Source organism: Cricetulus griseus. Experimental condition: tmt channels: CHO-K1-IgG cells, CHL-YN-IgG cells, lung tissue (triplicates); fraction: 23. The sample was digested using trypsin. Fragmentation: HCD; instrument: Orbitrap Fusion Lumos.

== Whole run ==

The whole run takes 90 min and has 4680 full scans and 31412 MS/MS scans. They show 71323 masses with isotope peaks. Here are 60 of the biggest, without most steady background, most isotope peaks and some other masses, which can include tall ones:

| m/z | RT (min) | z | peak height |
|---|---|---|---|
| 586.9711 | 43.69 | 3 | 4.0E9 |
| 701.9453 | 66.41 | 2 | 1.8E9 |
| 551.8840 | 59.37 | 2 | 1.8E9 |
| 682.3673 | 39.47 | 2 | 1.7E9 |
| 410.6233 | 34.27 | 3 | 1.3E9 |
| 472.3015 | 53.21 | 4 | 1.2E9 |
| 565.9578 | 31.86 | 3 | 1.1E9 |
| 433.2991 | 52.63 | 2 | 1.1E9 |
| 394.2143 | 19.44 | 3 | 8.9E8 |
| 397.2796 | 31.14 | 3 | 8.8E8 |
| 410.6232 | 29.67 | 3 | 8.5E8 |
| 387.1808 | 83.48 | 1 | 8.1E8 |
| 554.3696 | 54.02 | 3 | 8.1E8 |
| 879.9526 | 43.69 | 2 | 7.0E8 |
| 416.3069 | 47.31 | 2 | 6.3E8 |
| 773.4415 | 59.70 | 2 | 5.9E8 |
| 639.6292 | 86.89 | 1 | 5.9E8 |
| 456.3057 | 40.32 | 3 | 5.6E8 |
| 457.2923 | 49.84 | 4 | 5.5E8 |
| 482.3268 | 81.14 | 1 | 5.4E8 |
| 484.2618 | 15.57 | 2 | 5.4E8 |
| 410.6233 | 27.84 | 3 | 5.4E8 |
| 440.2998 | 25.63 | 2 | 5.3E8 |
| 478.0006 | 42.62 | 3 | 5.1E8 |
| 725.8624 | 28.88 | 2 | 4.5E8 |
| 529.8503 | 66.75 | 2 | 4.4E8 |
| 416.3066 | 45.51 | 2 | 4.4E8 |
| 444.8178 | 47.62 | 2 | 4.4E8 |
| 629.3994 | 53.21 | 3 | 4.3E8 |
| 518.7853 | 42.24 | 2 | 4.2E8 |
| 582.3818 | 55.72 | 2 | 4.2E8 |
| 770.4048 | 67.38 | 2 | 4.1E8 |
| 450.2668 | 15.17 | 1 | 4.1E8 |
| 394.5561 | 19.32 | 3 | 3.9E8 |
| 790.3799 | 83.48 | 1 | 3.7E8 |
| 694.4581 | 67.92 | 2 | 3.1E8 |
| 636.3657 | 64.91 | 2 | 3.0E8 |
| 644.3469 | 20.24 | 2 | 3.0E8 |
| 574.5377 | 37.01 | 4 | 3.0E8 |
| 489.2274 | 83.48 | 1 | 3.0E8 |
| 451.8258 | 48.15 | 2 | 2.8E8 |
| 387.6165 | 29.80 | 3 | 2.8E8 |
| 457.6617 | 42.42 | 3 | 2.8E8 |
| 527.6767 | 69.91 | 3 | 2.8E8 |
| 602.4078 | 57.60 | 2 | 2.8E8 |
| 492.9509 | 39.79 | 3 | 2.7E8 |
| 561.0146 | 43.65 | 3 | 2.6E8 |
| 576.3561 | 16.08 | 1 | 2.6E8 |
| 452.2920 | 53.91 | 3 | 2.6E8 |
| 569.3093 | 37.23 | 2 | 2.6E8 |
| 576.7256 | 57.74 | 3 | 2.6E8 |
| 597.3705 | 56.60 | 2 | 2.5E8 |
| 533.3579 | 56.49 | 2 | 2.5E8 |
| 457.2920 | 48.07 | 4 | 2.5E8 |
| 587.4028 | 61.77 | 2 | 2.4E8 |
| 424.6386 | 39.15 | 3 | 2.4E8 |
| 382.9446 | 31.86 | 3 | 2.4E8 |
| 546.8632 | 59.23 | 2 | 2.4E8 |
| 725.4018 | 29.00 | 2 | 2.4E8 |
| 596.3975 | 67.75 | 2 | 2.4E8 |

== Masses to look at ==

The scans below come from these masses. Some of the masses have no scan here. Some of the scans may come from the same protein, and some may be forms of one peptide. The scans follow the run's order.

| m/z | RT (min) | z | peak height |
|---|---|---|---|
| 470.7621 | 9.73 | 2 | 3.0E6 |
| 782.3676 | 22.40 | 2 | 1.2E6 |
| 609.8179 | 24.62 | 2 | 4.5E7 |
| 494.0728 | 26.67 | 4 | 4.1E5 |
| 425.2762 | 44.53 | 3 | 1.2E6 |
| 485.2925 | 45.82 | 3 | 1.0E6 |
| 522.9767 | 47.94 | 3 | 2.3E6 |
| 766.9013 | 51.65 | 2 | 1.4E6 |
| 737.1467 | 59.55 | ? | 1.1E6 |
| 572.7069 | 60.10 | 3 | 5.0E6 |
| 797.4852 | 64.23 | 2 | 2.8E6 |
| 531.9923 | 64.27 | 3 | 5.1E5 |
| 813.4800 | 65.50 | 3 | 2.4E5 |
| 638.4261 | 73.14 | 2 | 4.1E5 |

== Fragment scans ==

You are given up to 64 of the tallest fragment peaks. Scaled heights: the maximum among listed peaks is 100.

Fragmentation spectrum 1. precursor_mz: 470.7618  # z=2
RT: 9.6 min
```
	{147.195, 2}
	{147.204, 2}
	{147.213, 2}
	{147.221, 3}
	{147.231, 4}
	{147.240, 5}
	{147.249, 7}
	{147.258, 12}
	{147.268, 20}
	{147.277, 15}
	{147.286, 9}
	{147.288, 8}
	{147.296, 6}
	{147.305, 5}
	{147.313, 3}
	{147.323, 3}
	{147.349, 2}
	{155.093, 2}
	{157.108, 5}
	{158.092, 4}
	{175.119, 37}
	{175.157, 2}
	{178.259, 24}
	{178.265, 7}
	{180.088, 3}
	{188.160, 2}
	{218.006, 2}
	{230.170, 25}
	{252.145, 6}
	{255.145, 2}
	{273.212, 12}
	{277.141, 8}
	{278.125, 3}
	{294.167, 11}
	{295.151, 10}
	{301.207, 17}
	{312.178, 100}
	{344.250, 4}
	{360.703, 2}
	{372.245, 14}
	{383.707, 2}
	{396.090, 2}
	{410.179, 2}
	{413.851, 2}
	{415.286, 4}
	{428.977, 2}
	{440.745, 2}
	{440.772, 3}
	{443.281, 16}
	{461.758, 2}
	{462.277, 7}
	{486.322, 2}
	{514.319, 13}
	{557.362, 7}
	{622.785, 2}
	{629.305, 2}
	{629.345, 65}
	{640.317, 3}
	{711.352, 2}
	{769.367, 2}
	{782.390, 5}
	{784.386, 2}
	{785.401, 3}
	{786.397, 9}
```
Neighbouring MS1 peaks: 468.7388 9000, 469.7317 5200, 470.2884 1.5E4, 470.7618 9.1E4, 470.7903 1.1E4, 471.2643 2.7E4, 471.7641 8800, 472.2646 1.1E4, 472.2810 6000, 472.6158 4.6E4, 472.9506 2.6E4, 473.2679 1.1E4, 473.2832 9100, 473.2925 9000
Likeliest peptide: (+229.16)-AAAADHR (prob. 75%)
Source protein: Elongation factor G, mitochondrial (Gfm1, G3I518), if the peptide is right
Peak identities: y1-H2O at 157.108 | y1-NH3 at 158.092 | y1 at 175.119 | cleaved tag at 230.170 | a1 at 273.212 | y2-H2O at 294.167 | y2-NH3 at 295.151 | b1 at 301.207 | y2 at 312.178 | a2 at 344.250 | b2 at 372.245 | b6++ at 383.707 | y3-NH3 at 410.179 | a3 at 415.286 | b3 at 443.281 | precursor-H2O++ at 461.758 | a4 at 486.322 | b4 at 514.319 | b5 at 629.345 | y6 at 640.317

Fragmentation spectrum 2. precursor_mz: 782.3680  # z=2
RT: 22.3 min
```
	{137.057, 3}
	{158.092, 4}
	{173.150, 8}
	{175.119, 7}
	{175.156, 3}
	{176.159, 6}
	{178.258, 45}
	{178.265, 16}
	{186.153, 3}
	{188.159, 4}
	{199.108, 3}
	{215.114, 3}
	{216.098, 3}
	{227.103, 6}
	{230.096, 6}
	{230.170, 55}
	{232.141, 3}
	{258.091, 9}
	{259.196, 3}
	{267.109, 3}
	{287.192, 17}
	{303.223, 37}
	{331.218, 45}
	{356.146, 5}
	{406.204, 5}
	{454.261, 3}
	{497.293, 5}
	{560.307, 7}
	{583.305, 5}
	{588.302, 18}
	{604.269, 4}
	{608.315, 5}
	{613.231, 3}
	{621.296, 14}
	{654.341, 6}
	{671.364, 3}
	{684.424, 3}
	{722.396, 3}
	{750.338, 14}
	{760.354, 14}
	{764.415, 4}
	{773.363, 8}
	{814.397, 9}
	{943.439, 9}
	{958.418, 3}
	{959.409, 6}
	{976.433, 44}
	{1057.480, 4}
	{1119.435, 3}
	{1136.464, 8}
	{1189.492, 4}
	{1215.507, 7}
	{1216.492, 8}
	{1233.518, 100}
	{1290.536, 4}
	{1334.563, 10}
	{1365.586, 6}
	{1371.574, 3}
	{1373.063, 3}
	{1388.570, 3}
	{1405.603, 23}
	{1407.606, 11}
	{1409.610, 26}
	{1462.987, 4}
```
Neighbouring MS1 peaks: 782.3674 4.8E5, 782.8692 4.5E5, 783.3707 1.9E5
Likeliest peptide: (+229.16)-TPC(+57.02)PEENTSSGR (prob. 99%)
Source protein: tRNA endonuclease ANKZF1 (Ankzf1, A0A8C2LFF8)
Peak identities: y1-NH3 at 158.092 | y1 at 175.119 | internal PE-CO at 199.108 | y2-NH3 at 215.114 | internal NT at 216.098 | internal PE at 227.103 | internal PC(+57.02)-CO at 230.096 | cleaved tag at 230.170 | y2 at 232.141 | internal PC(+57.02) at 258.091 | a1 at 303.223 | b1 at 331.218 | internal PEE at 356.146 | y4 at 406.204 | a3 at 560.307 | b3 at 588.302 | y6-NH3 at 604.269 | internal PC(+57.02)PEE at 613.231 | y6 at 621.296 | y7 at 750.338 | precursor-H2O++ at 773.363 | b5 at 814.397 | b6 at 943.439 | y9-H2O at 958.418 | y9-NH3 at 959.409 | y9 at 976.433 | b7 at 1057.480 | y10-NH3 at 1119.435 | y10 at 1136.464 | y11-H2O at 1215.507 | y11-NH3 at 1216.492 | y11 at 1233.518

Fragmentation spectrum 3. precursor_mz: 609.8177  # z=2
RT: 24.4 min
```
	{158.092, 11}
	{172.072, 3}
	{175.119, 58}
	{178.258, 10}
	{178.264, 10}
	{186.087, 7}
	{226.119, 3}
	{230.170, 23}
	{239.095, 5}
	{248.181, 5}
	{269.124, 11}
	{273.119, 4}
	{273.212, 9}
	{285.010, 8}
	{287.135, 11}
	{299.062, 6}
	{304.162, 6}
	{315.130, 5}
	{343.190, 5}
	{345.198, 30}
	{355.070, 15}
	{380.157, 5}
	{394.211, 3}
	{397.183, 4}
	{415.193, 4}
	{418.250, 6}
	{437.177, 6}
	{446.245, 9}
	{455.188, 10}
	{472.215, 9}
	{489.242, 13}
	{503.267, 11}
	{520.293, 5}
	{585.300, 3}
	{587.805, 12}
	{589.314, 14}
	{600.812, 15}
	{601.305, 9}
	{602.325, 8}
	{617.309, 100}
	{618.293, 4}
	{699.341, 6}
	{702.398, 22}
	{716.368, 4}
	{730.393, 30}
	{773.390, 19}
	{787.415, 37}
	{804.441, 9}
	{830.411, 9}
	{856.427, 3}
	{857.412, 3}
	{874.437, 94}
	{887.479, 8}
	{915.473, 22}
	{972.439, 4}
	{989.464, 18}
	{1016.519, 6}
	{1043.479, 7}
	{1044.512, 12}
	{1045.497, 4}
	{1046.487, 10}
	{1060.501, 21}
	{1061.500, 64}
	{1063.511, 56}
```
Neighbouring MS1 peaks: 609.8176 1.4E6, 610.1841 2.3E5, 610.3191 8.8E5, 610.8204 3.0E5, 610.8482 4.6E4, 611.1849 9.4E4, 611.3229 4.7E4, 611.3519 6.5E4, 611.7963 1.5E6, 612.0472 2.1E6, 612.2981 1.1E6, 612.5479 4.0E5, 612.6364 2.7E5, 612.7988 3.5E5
Likeliest peptide: (+229.16)-DTGNIGQER (prob. 99%)
Source protein: Spectrin beta chain (Sptbn1, A0A8C2QCP7)
Peak identities: y1-NH3 at 158.092 | internal GN at 172.072 | y1 at 175.119 | internal GQ at 186.087 | cleaved tag at 230.170 | internal TGN at 273.119 | y2-NH3 at 287.135 | y2 at 304.162 | internal GQE at 315.130 | b1 at 345.198 | y3-NH3 at 415.193 | a2 at 418.250 | b2 at 446.245 | y4-NH3 at 472.215 | y4 at 489.242 | b3 at 503.267 | y5-NH3 at 585.300 | a4 at 589.314 | precursor-H2O++ at 600.812 | precursor-NH3++ at 601.305 | y5 at 602.325 | b4 at 617.309 | y6-NH3 at 699.341 | a5 at 702.398 | y6 at 716.368 | b5 at 730.393 | y7 at 773.390 | b6 at 787.415 | y8-H2O at 856.427 | y8-NH3 at 857.412 | y8 at 874.437 | a7 at 887.479 | b7 at 915.473 | a8 at 1016.519 | b8 at 1044.512

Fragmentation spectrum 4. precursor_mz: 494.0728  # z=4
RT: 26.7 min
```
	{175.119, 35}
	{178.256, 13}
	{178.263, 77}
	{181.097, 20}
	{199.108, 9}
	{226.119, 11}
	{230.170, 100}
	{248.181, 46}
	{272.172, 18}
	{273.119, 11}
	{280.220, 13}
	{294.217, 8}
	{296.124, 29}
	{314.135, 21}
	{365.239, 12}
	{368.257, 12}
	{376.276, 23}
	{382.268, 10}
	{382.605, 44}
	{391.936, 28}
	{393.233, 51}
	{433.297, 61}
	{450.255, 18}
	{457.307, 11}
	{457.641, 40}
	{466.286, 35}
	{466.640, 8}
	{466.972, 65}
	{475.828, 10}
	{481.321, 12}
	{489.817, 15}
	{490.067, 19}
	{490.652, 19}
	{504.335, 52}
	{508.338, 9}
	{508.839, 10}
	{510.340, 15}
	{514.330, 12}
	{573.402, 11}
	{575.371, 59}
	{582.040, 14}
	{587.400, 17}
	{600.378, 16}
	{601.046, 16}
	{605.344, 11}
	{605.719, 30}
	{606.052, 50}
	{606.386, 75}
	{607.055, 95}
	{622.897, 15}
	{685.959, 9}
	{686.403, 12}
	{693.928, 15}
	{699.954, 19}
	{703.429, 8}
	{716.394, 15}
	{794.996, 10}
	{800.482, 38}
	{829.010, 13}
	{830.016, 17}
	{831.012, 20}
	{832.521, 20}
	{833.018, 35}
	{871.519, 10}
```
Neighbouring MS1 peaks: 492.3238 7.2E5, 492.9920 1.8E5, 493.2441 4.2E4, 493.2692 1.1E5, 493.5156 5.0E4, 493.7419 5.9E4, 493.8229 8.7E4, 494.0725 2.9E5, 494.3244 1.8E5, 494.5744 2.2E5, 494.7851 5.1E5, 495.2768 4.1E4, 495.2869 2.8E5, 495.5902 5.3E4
Likeliest peptide: (+229.16)-K(+229.16)GTK(+229.16)APQAAGK(+229.16) (prob. 99%)
Source protein: Obg-like ATPase 1 (Ola1, A0A8C2LGT8)
Peak identities: cleaved tag at 230.170 | b1++ at 294.217 | b4+++ at 368.257 | y1 at 376.276 | b5+++ at 391.936 | y2 at 433.297 | b7+++ at 466.972 | precursor-NH3++++ at 489.817 | precursor-NH3++++ iso1 at 490.067 | b8+++ at 490.652 | y3 at 504.335 | b9+++ at 514.330 | y4 at 575.371 | b5++ at 587.400 | y5-NH3 at 686.403 | y10++ at 693.928 | b7++ at 699.954 | y5 at 703.429 | y6 at 800.482 | y7 at 871.519

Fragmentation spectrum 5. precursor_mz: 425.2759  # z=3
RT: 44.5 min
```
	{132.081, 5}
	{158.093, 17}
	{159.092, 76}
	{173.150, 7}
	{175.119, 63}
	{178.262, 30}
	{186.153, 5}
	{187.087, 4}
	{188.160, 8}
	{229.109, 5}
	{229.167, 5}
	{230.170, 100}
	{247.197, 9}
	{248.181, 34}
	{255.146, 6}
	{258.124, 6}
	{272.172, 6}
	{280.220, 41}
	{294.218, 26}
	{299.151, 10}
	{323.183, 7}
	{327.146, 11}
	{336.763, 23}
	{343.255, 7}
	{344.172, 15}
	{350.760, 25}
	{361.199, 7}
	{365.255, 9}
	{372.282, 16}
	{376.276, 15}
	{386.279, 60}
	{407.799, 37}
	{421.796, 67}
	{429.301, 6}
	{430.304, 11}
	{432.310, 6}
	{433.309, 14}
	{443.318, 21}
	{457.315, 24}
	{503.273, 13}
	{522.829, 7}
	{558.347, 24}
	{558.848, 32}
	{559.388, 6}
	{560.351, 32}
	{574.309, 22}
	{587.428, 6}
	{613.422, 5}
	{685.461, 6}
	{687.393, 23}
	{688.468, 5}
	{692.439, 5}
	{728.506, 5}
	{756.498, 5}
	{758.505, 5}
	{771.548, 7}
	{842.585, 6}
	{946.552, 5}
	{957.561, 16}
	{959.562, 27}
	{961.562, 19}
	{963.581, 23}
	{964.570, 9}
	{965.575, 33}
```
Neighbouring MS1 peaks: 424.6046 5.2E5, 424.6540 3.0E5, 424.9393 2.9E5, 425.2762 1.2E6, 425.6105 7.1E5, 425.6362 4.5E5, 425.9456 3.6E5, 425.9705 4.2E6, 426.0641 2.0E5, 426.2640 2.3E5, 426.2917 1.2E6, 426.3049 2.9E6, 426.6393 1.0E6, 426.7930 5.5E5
Likeliest peptide: (+229.16)-K(+229.16)IAAAWR (prob. 99%)
Source protein: Transcription factor A, mitochondrial (Tfam, A0A8C2MNZ5)
Peak identities: y1-NH3 at 158.093 | immonium W at 159.092 | y1 at 175.119 | cleaved tag at 230.170 | b1++ at 294.218 | y2-NH3 at 344.172 | b2++ at 350.760 | y2 at 361.199 | b3++ at 386.279 | b4++ at 421.796 | b5++ at 457.315 | y4 at 503.273 | y5 at 574.309 | b1 at 587.428 | y6 at 687.393 | b3 at 771.548 | b4 at 842.585

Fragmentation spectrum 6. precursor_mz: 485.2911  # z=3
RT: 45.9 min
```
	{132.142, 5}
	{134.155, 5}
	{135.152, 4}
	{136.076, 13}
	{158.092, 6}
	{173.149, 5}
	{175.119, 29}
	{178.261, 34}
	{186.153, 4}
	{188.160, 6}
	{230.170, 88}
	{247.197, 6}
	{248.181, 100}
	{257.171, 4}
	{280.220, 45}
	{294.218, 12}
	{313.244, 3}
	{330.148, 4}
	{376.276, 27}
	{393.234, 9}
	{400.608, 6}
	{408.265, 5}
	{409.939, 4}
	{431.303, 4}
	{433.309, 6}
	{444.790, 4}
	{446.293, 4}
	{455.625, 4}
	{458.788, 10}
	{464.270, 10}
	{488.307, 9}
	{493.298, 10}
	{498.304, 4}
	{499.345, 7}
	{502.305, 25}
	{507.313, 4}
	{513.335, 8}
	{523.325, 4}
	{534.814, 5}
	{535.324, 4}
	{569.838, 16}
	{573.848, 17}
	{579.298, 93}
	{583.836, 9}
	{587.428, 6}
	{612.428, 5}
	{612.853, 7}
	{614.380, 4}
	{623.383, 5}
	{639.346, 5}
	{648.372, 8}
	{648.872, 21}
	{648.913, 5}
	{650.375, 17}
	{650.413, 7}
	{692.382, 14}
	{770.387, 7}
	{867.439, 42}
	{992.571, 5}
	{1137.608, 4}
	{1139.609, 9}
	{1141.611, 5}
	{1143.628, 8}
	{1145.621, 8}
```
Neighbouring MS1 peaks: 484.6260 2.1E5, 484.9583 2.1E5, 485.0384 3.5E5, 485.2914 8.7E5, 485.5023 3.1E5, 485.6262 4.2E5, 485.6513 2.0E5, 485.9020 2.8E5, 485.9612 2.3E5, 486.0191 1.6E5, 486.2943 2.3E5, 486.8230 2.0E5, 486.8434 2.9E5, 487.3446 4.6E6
Likeliest peptide: (+229.16)-K(+229.16)PMTSYLR (prob. 99%)
Source protein: Transcription factor A, mitochondrial (Tfam, A0A8C2MNZ5)
Peak identities: immonium Y at 136.076 | y1-NH3 at 158.092 | y1 at 175.119 | cleaved tag at 230.170 | b1++ at 294.218 | internal PMT at 330.148 | b3++ at 408.265 | b4++ at 458.788 | b5-H2O++ at 493.298 | b5++ at 502.305 | b6++ at 583.836 | b1 at 587.428 | y5 at 639.346 | y6 at 770.387 | y7 at 867.439

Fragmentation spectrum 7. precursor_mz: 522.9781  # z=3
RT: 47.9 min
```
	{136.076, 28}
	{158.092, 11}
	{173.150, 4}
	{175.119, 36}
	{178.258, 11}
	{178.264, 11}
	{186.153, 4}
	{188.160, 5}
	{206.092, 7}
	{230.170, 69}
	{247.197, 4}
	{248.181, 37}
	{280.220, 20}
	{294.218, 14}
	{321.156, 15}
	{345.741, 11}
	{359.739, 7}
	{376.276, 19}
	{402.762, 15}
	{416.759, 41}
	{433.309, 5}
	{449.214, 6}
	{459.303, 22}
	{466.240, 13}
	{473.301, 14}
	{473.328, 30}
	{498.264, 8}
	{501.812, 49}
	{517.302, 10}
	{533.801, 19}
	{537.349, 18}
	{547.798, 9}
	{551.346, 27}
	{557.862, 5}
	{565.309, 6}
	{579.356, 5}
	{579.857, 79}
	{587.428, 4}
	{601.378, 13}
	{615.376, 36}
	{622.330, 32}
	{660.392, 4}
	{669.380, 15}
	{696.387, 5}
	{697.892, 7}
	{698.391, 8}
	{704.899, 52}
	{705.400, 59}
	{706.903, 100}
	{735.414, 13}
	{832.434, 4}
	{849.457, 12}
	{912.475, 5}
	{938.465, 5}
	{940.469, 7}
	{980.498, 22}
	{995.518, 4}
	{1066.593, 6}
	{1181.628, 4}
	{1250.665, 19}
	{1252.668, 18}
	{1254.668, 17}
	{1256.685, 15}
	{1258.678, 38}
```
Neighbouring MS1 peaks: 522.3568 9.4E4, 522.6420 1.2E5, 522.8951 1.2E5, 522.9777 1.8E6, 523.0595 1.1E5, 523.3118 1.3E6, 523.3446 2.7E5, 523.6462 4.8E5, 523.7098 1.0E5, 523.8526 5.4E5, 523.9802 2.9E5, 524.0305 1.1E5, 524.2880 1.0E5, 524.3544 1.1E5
Likeliest peptide: (+229.16)-K(+229.16)MNLGVGAYR (prob. 99%)
Source protein: Aspartate aminotransferase (A0A8C2MQQ8)
Peak identities: immonium Y at 136.076 | y1-NH3 at 158.092 | y1 at 175.119 | cleaved tag at 230.170 | b1++ at 294.218 | y2-NH3 at 321.156 | b2++ at 359.739 | b3++ at 416.759 | y4-NH3 at 449.214 | y4 at 466.240 | b4++ at 473.301 | b5++ at 501.812 | precursor-NH3+++ at 517.302 | b6++ at 551.346 | y5 at 565.309 | b7++ at 579.857 | b1 at 587.428 | b8++ at 615.376 | y6 at 622.330 | y7 at 735.414 | y8-NH3 at 832.434 | y8 at 849.457 | y9 at 980.498

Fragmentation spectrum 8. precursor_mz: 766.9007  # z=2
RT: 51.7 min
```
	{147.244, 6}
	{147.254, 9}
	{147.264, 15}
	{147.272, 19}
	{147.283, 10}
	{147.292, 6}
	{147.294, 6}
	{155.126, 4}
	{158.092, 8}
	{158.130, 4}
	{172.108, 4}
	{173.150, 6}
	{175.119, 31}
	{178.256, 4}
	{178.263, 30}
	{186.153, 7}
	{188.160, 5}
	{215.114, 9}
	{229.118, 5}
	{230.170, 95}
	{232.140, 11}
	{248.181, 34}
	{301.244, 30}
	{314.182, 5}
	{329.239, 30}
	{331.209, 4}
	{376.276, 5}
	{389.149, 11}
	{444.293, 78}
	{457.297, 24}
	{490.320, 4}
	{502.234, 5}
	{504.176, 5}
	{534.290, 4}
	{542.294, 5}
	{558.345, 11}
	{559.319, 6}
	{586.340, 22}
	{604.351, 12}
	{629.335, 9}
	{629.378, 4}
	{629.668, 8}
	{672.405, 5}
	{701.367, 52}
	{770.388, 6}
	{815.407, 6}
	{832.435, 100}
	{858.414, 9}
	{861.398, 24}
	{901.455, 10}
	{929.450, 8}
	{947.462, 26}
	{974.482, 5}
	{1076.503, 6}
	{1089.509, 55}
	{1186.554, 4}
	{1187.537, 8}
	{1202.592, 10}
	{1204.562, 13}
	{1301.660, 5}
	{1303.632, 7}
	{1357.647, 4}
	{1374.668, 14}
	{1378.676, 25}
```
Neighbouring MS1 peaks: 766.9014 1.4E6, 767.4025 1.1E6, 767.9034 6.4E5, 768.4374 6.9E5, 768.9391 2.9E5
Likeliest peptide: (+229.16)-VQEN(+0.98)C(+57.02)IDLVGR (prob. 99%)
Source protein: Splicing factor 3B subunit 1 (Sf3b1, A0A8C2MEL6)
Peak identities: y1-NH3 at 158.092 | y1 at 175.119 | y2-NH3 at 215.114 | internal ID at 229.118 | cleaved tag at 230.170 | y2 at 232.140 | a1 at 301.244 | y3-NH3 at 314.182 | b1 at 329.239 | y3 at 331.209 | internal N(+0.98)C(+57.02)I at 389.149 | y4 at 444.293 | b2 at 457.297 | internal C(+57.02)IDL at 502.234 | internal N(+0.98)C(+57.02)ID at 504.176 | y5-NH3 at 542.294 | a3 at 558.345 | y5 at 559.319 | b3 at 586.340 | y6 at 672.405 | b4 at 701.367 | y7-NH3 at 815.407 | y7 at 832.435 | b5 at 861.398 | y8-H2O at 929.450 | y8 at 947.462 | b6 at 974.482 | y9 at 1076.503 | b7 at 1089.509 | y10-H2O at 1186.554 | y10-NH3 at 1187.537 | b8 at 1202.592 | y10 at 1204.562 | b9 at 1301.660

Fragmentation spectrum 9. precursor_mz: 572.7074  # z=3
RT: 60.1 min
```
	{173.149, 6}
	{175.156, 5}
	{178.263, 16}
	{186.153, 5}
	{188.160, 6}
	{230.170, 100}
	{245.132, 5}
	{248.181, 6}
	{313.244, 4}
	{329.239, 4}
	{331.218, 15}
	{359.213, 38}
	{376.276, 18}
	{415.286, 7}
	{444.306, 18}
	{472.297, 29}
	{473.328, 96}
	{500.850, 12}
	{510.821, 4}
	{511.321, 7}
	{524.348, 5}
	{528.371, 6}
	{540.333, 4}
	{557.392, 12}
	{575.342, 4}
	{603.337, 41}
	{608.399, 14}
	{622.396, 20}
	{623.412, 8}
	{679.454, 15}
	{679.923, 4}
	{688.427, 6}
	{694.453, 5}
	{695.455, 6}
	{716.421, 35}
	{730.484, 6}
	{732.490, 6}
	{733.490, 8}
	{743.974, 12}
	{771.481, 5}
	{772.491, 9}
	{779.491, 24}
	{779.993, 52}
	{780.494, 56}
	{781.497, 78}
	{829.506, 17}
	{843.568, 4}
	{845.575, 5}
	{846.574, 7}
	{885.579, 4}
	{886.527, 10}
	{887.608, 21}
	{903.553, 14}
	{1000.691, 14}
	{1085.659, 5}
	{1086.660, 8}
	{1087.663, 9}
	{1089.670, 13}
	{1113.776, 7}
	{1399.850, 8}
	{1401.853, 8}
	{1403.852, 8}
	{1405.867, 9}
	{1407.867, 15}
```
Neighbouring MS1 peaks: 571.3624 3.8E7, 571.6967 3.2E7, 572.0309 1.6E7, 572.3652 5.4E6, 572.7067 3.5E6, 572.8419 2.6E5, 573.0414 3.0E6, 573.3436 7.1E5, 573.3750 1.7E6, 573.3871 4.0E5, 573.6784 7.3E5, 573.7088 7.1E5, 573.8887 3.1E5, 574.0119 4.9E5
Likeliest peptide: (+229.16)-ELMLLGK(+229.16)PK(+229.16) (prob. 99%)
Source protein: Transcription factor A, mitochondrial (Tfam, A0A8C2MNZ5)
Peak identities: cleaved tag at 230.170 | internal LM at 245.132 | a1 at 331.218 | b1 at 359.213 | y1 at 376.276 | internal GK(+229.16) at 415.286 | y4++ at 444.306 | b2 at 472.297 | y2 at 473.328 | y5++ at 500.850 | internal LGK(+229.16) at 528.371 | y6++ at 557.392 | a3 at 575.342 | b3 at 603.337 | b7++ at 622.396 | y8++ at 679.454 | a4 at 688.427 | b4 at 716.421 | b5 at 829.506 | b6 at 886.527 | y4 at 887.608 | y5 at 1000.691 | y6 at 1113.776

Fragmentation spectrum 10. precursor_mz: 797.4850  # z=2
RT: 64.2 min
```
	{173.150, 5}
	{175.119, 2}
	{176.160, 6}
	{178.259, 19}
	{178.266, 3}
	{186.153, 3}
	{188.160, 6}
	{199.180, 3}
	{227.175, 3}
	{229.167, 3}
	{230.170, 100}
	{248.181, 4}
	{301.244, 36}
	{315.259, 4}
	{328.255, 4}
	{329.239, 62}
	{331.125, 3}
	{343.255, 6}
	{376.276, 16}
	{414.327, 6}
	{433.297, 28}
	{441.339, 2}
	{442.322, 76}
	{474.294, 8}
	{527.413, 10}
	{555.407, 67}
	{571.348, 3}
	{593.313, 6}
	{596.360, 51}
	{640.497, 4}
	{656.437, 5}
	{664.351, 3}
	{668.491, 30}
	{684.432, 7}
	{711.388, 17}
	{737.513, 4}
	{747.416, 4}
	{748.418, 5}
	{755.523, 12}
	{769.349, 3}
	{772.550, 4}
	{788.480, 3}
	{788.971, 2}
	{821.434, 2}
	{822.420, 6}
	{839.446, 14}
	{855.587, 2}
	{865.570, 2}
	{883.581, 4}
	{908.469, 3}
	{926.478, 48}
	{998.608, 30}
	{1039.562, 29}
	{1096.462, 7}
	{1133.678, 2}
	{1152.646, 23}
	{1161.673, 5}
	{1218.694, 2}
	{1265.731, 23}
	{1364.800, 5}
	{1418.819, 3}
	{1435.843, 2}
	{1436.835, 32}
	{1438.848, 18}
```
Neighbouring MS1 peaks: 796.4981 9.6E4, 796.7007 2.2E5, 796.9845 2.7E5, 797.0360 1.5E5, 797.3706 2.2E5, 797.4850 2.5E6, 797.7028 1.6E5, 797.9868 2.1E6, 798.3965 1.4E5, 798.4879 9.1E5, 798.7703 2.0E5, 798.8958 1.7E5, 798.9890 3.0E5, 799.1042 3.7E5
Likeliest peptide: (+229.16)-VLLLSQDYGK(+229.16) (prob. 99%)
Source protein: Spectrin beta chain (Sptbn1, A0A8C2QCP7)
Peak identities: internal LL-CO at 199.180 | internal LL at 227.175 | cleaved tag at 230.170 | a1 at 301.244 | b1 at 329.239 | internal SQD at 331.125 | y1 at 376.276 | a2 at 414.327 | y2 at 433.297 | b2 at 442.322 | a3 at 527.413 | b3 at 555.407 | y3 at 596.360 | a4 at 640.497 | b4 at 668.491 | y4 at 711.388 | b5-H2O at 737.513 | b5 at 755.523 | precursor-H2O++ at 788.480 | precursor-NH3++ at 788.971 | y5-H2O at 821.434 | y5-NH3 at 822.420 | y5 at 839.446 | a6 at 855.587 | b6-H2O at 865.570 | b6 at 883.581 | y6-H2O at 908.469 | y6 at 926.478 | b7 at 998.608 | y7 at 1039.562 | a8 at 1133.678 | y8 at 1152.646 | b8 at 1161.673 | b9 at 1218.694 | y9 at 1265.731
Looks chimeric with: (+229.16)-FTDASDDDVAMDEPSLQFR [z=3] - y1 at 175.119 | b3 at 593.313 | b4 at 664.351 | y6 at 747.416 | b8 at 1096.462

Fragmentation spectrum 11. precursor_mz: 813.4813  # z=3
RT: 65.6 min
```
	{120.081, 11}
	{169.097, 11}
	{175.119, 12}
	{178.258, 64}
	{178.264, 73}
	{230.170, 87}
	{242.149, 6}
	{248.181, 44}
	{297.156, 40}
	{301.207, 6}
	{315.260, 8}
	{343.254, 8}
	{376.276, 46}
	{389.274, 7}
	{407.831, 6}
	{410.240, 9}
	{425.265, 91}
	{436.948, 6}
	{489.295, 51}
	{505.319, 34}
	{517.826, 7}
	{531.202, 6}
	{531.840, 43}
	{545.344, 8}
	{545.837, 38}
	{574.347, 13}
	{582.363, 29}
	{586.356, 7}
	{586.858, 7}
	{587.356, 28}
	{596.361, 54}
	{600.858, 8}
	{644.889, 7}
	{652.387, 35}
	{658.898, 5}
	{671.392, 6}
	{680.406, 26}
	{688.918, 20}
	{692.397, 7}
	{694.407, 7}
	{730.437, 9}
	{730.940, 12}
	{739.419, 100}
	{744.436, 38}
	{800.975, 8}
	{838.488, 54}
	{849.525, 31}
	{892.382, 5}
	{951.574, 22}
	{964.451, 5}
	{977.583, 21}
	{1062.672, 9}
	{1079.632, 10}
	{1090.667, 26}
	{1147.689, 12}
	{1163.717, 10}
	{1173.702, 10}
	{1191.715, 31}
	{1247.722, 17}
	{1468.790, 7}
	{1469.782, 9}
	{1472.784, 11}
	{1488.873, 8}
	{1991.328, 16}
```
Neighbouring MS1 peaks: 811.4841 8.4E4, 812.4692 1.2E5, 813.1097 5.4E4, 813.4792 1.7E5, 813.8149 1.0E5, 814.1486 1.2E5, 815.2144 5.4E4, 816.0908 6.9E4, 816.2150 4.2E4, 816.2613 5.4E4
Likeliest peptide: (+229.16)-FK(+229.16)DQLTPAQLVSFEK(+229.16) (prob. 99%)
Source protein: Transcription factor A, mitochondrial (Tfam, A0A8C2MNZ5)
Peak identities: immonium F at 120.081 | internal PA at 169.097 | cleaved tag at 230.170 | internal QL at 242.149 | internal PAQ at 297.156 | y1 at 376.276 | internal PAQL at 410.240 | b3++ at 425.265 | b4++ at 489.295 | y2 at 505.319 | b5++ at 545.837 | b6-H2O++ at 587.356 | b6++ at 596.361 | b7++ at 644.889 | y3 at 652.387 | b8++ at 680.406 | y4 at 739.419 | b9++ at 744.436 | b10++ at 800.975 | y5 at 838.488 | b3 at 849.525 | y6 at 951.574 | b4 at 977.583 | a5 at 1062.672 | y7 at 1079.632 | b5 at 1090.667 | a6 at 1163.717 | b6-H2O at 1173.702 | b6 at 1191.715 | y9 at 1247.722

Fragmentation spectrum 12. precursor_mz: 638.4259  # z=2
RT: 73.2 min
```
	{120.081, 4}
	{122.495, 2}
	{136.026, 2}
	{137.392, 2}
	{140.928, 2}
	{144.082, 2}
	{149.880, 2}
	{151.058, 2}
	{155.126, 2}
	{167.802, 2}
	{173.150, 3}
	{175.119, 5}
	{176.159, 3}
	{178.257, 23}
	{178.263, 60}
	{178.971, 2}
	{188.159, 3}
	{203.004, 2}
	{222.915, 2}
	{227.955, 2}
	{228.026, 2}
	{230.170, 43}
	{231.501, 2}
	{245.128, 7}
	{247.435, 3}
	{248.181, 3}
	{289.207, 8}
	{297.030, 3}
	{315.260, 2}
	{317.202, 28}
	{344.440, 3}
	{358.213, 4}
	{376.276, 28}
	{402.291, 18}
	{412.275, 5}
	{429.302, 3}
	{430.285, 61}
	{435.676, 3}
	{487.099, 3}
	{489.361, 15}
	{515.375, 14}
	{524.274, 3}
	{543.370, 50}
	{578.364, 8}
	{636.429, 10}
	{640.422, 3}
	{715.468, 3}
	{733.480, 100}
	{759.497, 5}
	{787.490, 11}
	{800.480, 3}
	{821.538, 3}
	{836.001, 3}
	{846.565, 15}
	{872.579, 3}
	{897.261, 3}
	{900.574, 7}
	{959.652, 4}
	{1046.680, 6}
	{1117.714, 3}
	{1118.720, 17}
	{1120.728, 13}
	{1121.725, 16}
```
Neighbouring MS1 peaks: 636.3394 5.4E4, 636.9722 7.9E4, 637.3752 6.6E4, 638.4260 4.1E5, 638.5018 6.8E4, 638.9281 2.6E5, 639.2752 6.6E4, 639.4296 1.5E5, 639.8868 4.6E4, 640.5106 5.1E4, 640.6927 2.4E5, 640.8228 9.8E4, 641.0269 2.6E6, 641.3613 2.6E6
Likeliest peptide: (+229.16)-SLLPFLK(+229.16) (prob. 99%)
Source protein: Splicing factor 3B subunit 1 (Sf3b1, A0A8C2MEL6)
Peak identities: immonium F at 120.081 | cleaved tag at 230.170 | internal PF at 245.128 | a1 at 289.207 | b1 at 317.202 | internal LPF at 358.213 | y1 at 376.276 | a2 at 402.291 | b2-H2O at 412.275 | b2 at 430.285 | y2 at 489.361 | a3 at 515.375 | b3 at 543.370 | y3 at 636.429 | b4 at 640.422 | y4-H2O at 715.468 | y4 at 733.480 | a5 at 759.497 | b5 at 787.490 | y5 at 846.565 | a6 at 872.579 | b6 at 900.574 | y6 at 959.652

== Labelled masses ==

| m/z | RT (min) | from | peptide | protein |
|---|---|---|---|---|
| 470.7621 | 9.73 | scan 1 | (+229.16)-AAAADHR (uncertain) | Gfm1, if the peptide is right |
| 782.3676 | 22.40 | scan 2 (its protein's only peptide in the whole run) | (+229.16)-TPC(+57.02)PEENTSSGR | Ankzf1 (rests on one peptide) |
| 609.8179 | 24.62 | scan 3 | (+229.16)-DTGNIGQER | Sptbn1 |
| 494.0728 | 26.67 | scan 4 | (+229.16)-K(+229.16)GTK(+229.16)APQAAGK(+229.16) | Ola1 |
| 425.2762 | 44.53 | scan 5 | (+229.16)-K(+229.16)IAAAWR | Tfam |
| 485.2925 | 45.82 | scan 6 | (+229.16)-K(+229.16)PMTSYLR | Tfam |
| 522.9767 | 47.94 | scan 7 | (+229.16)-K(+229.16)MNLGVGAYR | Aspartate aminotransferase (A0A8C2MQQ8) |
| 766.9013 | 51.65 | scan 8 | (+229.16)-VQEN(+0.98)C(+57.02)IDLVGR | Sf3b1 |
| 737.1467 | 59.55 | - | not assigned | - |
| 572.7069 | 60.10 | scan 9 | (+229.16)-ELMLLGK(+229.16)PK(+229.16) | Tfam |
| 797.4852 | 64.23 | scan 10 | (+229.16)-VLLLSQDYGK(+229.16) | Sptbn1 |
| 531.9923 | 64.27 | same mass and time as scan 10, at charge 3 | (+229.16)-VLLLSQDYGK(+229.16) | Sptbn1 |
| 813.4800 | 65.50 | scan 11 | (+229.16)-FK(+229.16)DQLTPAQLVSFEK(+229.16) | Tfam |
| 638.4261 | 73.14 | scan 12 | (+229.16)-SLLPFLK(+229.16) | Sf3b1 |

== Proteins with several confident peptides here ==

- Scans 3 and 10: 2 peptides of Spectrin beta chain (Sptbn1, A0A8C2QCP7). These scans cover residues 549-558 and 1746-1754 of its 2363 residues.
- Scans 5, 6, 9 and 11: 4 peptides of Transcription factor A, mitochondrial (Tfam, A0A8C2MNZ5). These scans cover residues 52-59, 83-89, 117-131 and 148-156 of its 243 residues.
- Scans 8 and 12: 2 peptides of Splicing factor 3B subunit 1 (Sf3b1, A0A8C2MEL6). These scans cover residues 644-650 and 1032-1042 of its 1305 residues.